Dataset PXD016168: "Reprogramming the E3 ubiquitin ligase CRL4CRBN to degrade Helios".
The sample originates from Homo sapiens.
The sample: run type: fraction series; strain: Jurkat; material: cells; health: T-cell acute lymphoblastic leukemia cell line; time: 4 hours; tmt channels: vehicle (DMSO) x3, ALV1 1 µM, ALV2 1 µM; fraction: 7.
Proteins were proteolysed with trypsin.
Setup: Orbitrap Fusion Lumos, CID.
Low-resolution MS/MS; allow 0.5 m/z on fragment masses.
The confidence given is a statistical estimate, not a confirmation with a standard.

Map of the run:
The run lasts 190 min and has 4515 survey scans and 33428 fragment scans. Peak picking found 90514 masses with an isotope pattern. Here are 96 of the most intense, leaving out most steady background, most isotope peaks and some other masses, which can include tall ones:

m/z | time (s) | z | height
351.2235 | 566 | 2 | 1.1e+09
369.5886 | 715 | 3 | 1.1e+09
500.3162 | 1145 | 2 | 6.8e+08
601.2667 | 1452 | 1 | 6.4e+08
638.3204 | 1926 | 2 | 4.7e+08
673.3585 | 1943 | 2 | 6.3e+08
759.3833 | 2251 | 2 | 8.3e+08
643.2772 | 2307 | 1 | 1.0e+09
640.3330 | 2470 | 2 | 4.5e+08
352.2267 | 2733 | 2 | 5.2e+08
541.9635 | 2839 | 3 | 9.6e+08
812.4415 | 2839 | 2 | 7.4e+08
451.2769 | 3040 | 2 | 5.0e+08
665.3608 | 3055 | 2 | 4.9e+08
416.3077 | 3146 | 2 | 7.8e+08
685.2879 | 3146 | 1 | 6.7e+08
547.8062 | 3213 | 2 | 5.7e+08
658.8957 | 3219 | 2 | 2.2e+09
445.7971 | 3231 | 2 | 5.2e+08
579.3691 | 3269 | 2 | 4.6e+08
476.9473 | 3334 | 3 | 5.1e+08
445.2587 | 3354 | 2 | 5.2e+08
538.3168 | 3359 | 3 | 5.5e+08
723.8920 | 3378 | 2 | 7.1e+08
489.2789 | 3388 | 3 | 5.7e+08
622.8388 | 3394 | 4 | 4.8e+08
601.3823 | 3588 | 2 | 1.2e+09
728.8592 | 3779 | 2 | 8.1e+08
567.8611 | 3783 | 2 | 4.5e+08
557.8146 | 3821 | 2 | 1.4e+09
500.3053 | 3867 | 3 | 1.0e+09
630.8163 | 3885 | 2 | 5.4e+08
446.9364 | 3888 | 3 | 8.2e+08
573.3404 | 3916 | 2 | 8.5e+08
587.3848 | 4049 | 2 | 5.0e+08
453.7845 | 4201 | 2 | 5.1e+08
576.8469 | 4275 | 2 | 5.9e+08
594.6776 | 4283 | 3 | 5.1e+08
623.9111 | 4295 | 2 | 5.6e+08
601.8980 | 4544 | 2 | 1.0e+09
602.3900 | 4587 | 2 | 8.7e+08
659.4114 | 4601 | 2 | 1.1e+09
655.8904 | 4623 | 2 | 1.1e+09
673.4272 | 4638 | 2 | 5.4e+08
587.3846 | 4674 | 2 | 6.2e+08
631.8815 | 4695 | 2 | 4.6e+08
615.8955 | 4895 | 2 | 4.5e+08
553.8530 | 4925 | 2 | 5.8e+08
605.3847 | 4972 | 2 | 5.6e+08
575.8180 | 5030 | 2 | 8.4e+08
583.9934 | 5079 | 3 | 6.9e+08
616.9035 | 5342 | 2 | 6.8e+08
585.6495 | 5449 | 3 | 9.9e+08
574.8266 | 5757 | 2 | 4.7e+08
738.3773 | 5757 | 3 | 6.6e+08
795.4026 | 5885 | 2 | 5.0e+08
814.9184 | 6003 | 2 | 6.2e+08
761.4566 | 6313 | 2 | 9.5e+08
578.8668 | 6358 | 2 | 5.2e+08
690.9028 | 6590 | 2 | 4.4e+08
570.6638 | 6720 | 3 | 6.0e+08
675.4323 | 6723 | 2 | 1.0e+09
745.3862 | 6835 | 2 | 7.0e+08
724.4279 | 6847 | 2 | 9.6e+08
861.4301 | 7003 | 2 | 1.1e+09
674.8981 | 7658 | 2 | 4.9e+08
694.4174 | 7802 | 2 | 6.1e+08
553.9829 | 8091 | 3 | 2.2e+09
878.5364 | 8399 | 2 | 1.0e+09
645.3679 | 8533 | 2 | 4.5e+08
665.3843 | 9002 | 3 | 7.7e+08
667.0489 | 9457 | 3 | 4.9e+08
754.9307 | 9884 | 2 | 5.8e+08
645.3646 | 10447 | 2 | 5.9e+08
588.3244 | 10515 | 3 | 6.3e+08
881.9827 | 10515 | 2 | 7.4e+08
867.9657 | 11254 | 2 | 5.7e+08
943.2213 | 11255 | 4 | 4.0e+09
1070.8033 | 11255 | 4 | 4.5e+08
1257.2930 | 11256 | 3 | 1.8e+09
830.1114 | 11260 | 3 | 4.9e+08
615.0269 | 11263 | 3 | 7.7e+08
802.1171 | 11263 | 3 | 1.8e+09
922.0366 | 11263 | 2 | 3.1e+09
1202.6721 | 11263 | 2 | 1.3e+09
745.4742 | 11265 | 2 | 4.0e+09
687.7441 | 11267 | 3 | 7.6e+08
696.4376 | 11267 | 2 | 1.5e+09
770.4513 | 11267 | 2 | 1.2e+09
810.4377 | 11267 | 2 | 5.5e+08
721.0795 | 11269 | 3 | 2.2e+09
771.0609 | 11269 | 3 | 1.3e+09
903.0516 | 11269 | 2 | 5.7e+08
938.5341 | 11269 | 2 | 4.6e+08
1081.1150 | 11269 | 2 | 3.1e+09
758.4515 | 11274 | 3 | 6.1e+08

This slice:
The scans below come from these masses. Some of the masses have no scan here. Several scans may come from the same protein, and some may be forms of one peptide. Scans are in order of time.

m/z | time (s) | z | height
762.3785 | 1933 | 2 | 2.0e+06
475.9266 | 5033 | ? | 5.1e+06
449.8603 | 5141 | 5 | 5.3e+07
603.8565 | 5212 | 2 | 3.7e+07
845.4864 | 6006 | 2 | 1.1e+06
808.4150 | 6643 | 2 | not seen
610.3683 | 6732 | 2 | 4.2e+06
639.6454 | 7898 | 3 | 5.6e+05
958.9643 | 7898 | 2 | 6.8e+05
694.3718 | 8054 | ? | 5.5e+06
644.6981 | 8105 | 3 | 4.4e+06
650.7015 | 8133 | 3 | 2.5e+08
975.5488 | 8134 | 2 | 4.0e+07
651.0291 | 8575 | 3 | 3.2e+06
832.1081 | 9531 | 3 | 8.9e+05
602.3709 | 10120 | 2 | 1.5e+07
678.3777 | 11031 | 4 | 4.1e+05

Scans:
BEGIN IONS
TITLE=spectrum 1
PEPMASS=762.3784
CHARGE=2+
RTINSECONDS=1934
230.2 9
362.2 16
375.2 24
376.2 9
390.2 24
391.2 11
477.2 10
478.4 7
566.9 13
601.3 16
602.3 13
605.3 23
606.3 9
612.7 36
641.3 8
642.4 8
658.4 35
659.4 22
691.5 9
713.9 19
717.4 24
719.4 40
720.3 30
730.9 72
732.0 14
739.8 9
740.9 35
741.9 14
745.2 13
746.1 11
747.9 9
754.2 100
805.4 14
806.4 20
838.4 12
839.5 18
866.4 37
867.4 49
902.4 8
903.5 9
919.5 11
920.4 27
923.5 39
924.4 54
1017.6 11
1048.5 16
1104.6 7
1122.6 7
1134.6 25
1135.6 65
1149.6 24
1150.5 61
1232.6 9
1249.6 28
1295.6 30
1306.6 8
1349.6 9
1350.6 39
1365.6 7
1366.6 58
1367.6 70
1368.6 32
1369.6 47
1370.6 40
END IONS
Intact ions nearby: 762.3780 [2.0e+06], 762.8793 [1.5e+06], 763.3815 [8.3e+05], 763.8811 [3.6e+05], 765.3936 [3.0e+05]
Explained peaks:
375.2	y3
601.3	y5
658.4	y6
805.4	y7
919.5	y8
1134.6	y10
390.2	b1
477.2	b2
605.3	b3
719.4	b4
866.4	b5
923.5	b6
1149.6	b8
1349.6	b10
641.3	y6-NH3
902.4	y8-NH3
362.2	a1
838.4	a5
754.2	precursor-NH3++
606.3	b3 13C
Peptide call: (+229.16)-C(+57.02)SQNFGPEVTR (0.99)
Source protein: DEP domain-containing protein 1B (DEPDC1B, Q8WUY9)

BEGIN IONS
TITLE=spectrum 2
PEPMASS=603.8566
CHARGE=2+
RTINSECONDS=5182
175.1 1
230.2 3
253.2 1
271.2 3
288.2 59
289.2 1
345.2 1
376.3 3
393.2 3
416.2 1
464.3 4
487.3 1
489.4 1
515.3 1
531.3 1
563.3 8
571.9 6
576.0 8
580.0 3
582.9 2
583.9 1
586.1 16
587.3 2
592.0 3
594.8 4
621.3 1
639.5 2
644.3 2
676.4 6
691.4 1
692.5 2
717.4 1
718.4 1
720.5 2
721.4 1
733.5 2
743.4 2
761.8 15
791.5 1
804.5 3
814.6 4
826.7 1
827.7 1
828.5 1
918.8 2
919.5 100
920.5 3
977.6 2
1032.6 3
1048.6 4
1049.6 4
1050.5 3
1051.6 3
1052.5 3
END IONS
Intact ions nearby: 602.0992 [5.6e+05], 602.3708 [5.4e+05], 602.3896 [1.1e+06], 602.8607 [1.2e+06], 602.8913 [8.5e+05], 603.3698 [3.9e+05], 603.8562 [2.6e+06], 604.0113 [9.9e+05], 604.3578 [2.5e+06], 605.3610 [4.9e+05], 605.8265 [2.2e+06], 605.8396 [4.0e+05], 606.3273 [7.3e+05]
Explained peaks:
175.1	y1
288.2	y2
644.3	y6
814.6	y8
393.2	b1
464.3	b2
563.3	b3
676.4	b4
733.5	b5
804.5	b6
919.5	b7
1032.6	b8
271.2	y2-NH3
594.8	precursor-H2O++
920.5	b7 13C
Peptide call: (+229.16)-YAVIGADLR (0.99)
Source protein: Leucine carboxyl methyltransferase 1 (LCMT1, Q9UIC8)

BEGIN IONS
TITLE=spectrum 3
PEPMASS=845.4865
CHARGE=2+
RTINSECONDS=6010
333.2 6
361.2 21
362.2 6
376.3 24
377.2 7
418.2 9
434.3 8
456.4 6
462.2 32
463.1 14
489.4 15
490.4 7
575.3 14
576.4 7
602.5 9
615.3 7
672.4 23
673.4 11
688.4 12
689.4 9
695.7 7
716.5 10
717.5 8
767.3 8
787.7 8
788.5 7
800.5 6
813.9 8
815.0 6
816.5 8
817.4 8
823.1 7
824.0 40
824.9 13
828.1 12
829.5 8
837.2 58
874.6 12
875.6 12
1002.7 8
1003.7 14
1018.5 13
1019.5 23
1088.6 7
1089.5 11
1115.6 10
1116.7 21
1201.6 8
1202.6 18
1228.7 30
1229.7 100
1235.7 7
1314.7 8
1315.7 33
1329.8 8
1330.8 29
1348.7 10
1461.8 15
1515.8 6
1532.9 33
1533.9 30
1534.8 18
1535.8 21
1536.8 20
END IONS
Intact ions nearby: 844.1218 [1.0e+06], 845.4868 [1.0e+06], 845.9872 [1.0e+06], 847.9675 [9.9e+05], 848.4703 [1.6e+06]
Explained peaks:
376.3	y1
489.4	y2
602.5	y3
716.5	y4
787.7	y5
874.6	y6
1002.7	y7
1228.7	y9
1329.8	y10
361.2	b1
462.2	b2
688.4	b4
816.5	b5
1088.6	b8
1201.6	b9
1314.7	b10
333.2	a1
434.3	a2
362.2	b1 13C
377.2	y1 13C
463.1	b2 13C
Peptide call: (+229.16)-MTPEQSANLLK(+229.16) (0.99)
Source protein: Leucine carboxyl methyltransferase 1 (LCMT1, Q9UIC8)

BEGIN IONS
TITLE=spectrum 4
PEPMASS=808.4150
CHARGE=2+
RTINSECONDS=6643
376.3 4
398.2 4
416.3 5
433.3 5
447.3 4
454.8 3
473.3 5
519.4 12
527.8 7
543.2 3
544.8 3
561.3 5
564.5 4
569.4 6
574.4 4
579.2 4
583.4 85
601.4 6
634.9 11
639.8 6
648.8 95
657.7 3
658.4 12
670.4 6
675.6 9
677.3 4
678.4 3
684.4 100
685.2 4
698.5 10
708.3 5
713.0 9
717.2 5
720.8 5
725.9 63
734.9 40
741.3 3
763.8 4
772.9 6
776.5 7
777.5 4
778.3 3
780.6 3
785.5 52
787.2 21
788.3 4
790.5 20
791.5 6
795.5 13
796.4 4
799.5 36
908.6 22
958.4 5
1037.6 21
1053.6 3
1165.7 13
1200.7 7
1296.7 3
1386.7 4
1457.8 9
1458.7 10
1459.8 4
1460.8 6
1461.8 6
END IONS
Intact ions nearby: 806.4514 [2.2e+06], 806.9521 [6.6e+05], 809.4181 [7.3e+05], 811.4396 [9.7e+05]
Explained peaks:
579.2	y5
708.3	y6
958.4	y8
543.2	b3
658.4	b4
795.5	b5
908.6	b6
1037.6	b7
519.4	b7++
1165.7	b8
583.4	b8++
1296.7	b9
648.8	b9++
684.4	b10++
734.9	b11++
561.3	y5-H2O
725.9	b11-H2O++
799.5	precursor-H2O++
796.4	b5 13C
Peptide call: (+229.16)-LLSDHIEQMATE (0.99)
Source protein: Uncharacterized protein KIAA0513 (KIAA0513, O60268)

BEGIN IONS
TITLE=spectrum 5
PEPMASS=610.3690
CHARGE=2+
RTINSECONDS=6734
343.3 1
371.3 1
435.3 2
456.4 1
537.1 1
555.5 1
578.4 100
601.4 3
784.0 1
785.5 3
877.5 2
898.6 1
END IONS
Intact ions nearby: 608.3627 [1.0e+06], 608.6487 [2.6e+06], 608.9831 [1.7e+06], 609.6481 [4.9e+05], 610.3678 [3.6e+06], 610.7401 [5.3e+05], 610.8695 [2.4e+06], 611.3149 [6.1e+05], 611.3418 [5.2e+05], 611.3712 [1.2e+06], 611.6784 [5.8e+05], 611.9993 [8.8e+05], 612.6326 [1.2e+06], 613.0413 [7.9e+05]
Explained peaks:
435.3	y3
877.5	y7
343.3	b1
456.4	b2
555.5	b3
785.5	b5
898.6	b6
601.4	precursor-H2O++
Peptide call: (+229.16)-LLVTELM(+15.99)R (0.90)
Source protein: HAUS augmin-like complex subunit 4 (HAUS4, Q9H6D7)

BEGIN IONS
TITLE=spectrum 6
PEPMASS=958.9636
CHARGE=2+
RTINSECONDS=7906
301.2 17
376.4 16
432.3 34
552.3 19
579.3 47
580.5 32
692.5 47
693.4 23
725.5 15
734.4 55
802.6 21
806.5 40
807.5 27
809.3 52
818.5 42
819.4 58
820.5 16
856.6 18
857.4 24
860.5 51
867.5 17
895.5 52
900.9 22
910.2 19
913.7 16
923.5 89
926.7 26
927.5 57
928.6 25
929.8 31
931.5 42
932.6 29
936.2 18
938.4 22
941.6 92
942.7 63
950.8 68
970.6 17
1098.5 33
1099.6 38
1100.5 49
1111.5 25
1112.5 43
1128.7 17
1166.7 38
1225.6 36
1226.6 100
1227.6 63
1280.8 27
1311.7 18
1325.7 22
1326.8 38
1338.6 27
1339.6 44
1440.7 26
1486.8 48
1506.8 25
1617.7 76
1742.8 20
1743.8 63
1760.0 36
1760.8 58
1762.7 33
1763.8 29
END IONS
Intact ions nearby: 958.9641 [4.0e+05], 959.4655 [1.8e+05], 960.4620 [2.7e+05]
Explained peaks:
819.4	y7
1111.5	y9
1225.6	y10
1338.6	y11
809.3	y13++
301.2	b1
432.3	b2
579.3	b3
692.5	b4
806.5	b5
1098.5	b7
1226.6	b8
1325.7	b9
1742.8	b13
950.8	precursor-NH3++
693.4	b4 13C
807.5	b5 13C
820.5	y7 13C
1227.6	b8 13C
Peptide call: (+229.16)-AMFINYEQVNMGDR (0.99)
Source protein: Leucine carboxyl methyltransferase 1 (LCMT1, Q9UIC8)

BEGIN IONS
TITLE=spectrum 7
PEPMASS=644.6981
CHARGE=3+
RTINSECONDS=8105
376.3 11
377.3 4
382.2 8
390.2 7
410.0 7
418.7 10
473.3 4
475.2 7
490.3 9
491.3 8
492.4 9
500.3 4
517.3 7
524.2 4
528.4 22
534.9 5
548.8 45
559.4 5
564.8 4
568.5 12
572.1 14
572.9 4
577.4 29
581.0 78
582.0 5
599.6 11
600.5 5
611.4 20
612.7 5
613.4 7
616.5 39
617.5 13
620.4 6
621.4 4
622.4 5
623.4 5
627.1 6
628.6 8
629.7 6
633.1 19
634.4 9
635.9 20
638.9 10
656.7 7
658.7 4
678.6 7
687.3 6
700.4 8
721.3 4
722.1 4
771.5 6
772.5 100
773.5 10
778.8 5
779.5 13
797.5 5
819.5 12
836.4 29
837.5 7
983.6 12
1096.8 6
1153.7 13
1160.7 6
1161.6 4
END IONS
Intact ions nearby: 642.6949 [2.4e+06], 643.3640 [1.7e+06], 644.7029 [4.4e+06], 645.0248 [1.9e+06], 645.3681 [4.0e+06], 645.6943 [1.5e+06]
Explained peaks: -
Peptide call: no confident match

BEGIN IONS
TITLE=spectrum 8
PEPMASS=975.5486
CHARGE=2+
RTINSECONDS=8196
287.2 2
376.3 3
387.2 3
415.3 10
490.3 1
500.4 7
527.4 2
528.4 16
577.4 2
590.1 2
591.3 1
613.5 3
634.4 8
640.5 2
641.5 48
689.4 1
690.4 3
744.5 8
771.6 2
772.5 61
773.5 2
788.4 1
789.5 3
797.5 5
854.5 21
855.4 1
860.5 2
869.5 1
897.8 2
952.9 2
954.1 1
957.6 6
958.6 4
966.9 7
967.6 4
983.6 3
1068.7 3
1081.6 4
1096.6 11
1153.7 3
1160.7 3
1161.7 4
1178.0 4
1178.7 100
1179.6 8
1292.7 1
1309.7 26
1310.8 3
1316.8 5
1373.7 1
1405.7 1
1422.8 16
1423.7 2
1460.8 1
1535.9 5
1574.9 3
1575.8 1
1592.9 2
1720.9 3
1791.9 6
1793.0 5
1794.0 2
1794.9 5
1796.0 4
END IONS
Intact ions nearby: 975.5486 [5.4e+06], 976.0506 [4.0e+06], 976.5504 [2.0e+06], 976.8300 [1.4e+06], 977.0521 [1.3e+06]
Explained peaks:
376.3	y1
490.3	y2
577.4	y3
634.4	y4
797.5	y5
854.5	y6
967.6	y7
1081.6	y8
1178.7	y9
1309.7	y10
1422.8	y11
1535.9	y12
287.2	b1
415.3	b2
528.4	b3
641.5	b4
772.5	b5
869.5	b6
983.6	b7
1096.6	b8
1153.7	b9
1316.8	b10
1373.7	b11
1460.8	b12
1574.9	b13
1160.7	y9-H2O
1161.7	y9-NH3
387.2	a2
500.4	a3
613.5	a4
744.5	a5
1068.7	a8
773.5	b5 13C
855.4	y6 13C
1179.6	y9 13C
1310.8	y10 13C
1423.7	y11 13C
1575.8	b13 13C
Peptide call: (+229.16)-GQILMPNIGYGSNK(+229.16) (0.99)
Source protein: Large ribosomal subunit protein eL32 (RPL32, P62910)

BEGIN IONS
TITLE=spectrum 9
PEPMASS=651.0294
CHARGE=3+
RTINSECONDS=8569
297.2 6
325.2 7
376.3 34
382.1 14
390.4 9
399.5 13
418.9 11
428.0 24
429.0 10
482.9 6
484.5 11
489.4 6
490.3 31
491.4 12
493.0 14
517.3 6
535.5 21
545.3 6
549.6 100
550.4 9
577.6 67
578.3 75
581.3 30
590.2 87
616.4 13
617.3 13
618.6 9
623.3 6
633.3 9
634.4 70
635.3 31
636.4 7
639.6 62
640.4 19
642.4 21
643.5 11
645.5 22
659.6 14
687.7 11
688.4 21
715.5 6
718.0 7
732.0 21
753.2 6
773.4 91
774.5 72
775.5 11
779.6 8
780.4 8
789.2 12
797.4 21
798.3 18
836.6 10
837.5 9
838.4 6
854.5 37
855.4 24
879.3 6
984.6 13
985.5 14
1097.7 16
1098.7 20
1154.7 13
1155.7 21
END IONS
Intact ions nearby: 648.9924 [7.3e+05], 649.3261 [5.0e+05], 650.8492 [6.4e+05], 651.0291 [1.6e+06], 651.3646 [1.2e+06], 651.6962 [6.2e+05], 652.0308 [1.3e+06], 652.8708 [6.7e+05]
Compared with scan 8, the neutral mass is about 0.98 Da heavier. Recurring here: scan 8's y1, y2, y4, y5 and y6.
Explained peaks:
376.3	y1
490.3	y2
634.4	y4
797.4	y5
854.5	y6
428.0	y6++
484.5	y7++
590.2	y9++
642.4	b4
773.4	b5
984.6	b7
493.0	b7++
1097.7	b8
549.6	b8++
1154.7	b9
659.6	b10++
616.4	y4-H2O
577.6	b9++ or y3
491.4	y2 13C
635.3	y4 13C
643.5	b4 13C
855.4	y6 13C
Peptide call: (+229.16)-GQ(+0.98)ILMPNIGYGSNK(+229.16) (0.90)
Source protein: Large ribosomal subunit protein eL32 (RPL32, P62910)

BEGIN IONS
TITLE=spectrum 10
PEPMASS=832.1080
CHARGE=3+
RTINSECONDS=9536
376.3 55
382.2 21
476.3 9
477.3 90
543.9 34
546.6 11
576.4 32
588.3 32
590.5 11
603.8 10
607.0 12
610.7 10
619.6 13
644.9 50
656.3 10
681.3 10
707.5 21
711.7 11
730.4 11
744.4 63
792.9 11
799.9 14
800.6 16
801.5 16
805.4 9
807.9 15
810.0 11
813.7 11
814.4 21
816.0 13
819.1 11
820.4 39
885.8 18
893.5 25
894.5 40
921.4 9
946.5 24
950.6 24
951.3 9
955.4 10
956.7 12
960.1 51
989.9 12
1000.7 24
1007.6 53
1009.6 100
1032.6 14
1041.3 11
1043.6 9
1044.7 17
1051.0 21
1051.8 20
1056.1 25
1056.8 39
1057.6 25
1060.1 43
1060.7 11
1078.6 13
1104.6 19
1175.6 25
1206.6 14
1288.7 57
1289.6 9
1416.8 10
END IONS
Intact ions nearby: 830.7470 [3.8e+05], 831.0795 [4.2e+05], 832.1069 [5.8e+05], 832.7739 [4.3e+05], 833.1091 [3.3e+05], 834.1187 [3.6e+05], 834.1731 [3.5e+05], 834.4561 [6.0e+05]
Explained peaks:
376.3	y1
477.3	y2
576.4	y3
707.5	y4
893.5	y6
1007.6	y7
1078.6	y8
1206.6	y9
603.8	y9++
590.5	b3
946.5	b6
1104.6	b8
1175.6	b9
588.3	b9++
1288.7	b10
644.9	b10++
1416.8	b11
744.4	b12++
894.5	b15++
960.1	b16++
1009.6	b17++
1060.1	b18++
1000.7	b17-H2O++
805.4	a5
1289.6	b10 13C
Peptide call: (+229.16)-C(+57.02)LSENISAAIQANGEMVTK(+229.16) (0.99)
Source protein: Exportin-1 (XPO1, O14980)

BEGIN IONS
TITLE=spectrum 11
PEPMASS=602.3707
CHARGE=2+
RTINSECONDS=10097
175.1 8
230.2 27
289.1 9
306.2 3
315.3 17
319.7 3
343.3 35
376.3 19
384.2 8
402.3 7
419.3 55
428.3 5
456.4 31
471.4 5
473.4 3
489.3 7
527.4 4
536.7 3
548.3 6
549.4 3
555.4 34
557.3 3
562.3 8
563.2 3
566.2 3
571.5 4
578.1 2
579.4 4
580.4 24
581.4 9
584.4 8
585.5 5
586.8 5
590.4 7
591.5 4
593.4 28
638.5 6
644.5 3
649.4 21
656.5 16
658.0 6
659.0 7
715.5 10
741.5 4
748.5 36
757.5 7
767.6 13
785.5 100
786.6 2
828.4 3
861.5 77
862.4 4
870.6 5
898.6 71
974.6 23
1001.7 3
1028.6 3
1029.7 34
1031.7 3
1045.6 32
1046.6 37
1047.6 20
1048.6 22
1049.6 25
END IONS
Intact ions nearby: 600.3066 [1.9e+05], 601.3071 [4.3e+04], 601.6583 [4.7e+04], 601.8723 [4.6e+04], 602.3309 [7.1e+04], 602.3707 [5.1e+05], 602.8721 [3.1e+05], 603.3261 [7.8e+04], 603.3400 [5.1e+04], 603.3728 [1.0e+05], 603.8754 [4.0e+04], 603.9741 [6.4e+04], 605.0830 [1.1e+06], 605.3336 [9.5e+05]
Compared with scan 5, the neutral mass is about 16.00 Da lighter. The peaks in common include that scan's b1, b2, b3, b5 and b6. Shifted by that mass: that scan's y3 to 419.3, y7 to 861.5.
Explained peaks:
175.1	y1
306.2	y2
419.3	y3
548.3	y4
649.4	y5
748.5	y6
861.5	y7
343.3	b1
456.4	b2
555.4	b3
656.5	b4
785.5	b5
898.6	b6
1029.7	b7
289.1	y2-NH3
402.3	y3-NH3
638.5	b4-H2O
767.6	b5-H2O
315.3	a1
428.3	a2
527.4	a3
757.5	a5
1001.7	a7
593.4	precursor-H2O++
549.4	y4 13C
786.6	b5 13C
862.4	y7 13C
Peptide call: (+229.16)-LLVTELMR (0.99)
Source protein: HAUS augmin-like complex subunit 4 (HAUS4, Q9H6D7)

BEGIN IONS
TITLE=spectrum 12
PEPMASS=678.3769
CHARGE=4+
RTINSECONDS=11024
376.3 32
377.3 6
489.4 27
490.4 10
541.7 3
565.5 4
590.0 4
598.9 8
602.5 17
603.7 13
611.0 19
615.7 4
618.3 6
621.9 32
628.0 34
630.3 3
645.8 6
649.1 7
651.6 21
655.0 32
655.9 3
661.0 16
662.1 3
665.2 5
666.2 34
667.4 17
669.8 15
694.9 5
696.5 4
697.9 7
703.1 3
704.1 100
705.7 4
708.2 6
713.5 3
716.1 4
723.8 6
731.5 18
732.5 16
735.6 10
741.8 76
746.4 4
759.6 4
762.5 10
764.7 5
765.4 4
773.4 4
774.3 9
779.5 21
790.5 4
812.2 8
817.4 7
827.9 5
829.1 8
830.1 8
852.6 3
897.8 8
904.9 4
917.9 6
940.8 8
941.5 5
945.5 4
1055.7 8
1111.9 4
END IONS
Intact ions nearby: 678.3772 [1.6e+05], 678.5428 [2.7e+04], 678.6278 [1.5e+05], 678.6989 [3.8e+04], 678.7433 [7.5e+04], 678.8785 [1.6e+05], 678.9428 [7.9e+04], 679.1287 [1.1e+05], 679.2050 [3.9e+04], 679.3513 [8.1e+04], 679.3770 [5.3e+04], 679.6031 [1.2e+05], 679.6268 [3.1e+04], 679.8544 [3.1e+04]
Explained peaks:
376.3	y1
489.4	y2
602.5	y3
731.5	y4
774.3	y11++
630.3	b4
790.5	b5
651.6	b10++
897.8	b14++
628.0	b15+++
661.0	b16+++
704.1	b17+++
741.8	b18+++
713.5	y4-H2O
377.3	y1 13C
490.4	y2 13C
Peptide call: (+229.16)-ITGEC(+57.02)SSSIHLLEHSVELLK(+229.16) (0.99)
Source protein: Focadhesin (FOCAD, Q5VW36)

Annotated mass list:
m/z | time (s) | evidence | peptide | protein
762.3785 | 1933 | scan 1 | (+229.16)-C(+57.02)SQNFGPEVTR | DEPDC1B
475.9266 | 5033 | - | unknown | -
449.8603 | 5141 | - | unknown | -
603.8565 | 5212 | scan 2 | (+229.16)-YAVIGADLR | LCMT1
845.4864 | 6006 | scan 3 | (+229.16)-MTPEQSANLLK(+229.16) | LCMT1
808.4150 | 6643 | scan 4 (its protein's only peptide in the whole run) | (+229.16)-LLSDHIEQMATE | KIAA0513 (rests on one peptide)
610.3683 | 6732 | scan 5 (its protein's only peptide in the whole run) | (+229.16)-LLVTELM(+15.99)R | HAUS4 (rests on one peptide)
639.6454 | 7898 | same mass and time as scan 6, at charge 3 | (+229.16)-AMFINYEQVNMGDR | LCMT1
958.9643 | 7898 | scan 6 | (+229.16)-AMFINYEQVNMGDR | LCMT1
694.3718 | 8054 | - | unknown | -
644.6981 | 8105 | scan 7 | unknown | -
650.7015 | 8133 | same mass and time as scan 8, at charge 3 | (+229.16)-GQILMPNIGYGSNK(+229.16) | RPL32
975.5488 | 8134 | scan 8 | (+229.16)-GQILMPNIGYGSNK(+229.16) | RPL32
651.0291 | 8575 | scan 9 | (+229.16)-GQ(+0.98)ILMPNIGYGSNK(+229.16) | RPL32
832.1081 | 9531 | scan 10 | (+229.16)-C(+57.02)LSENISAAIQANGEMVTK(+229.16) | XPO1
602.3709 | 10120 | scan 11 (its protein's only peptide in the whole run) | (+229.16)-LLVTELMR | HAUS4 (rests on one peptide)
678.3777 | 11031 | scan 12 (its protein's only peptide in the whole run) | (+229.16)-ITGEC(+57.02)SSSIHLLEHSVELLK(+229.16) | FOCAD (rests on one peptide)

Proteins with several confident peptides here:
- Scans 2, 3 and 6: 3 peptides of Leucine carboxyl methyltransferase 1 (LCMT1, Q9UIC8). These scans cover residues 165-173, 204-214 and 223-236 of its 334 residues.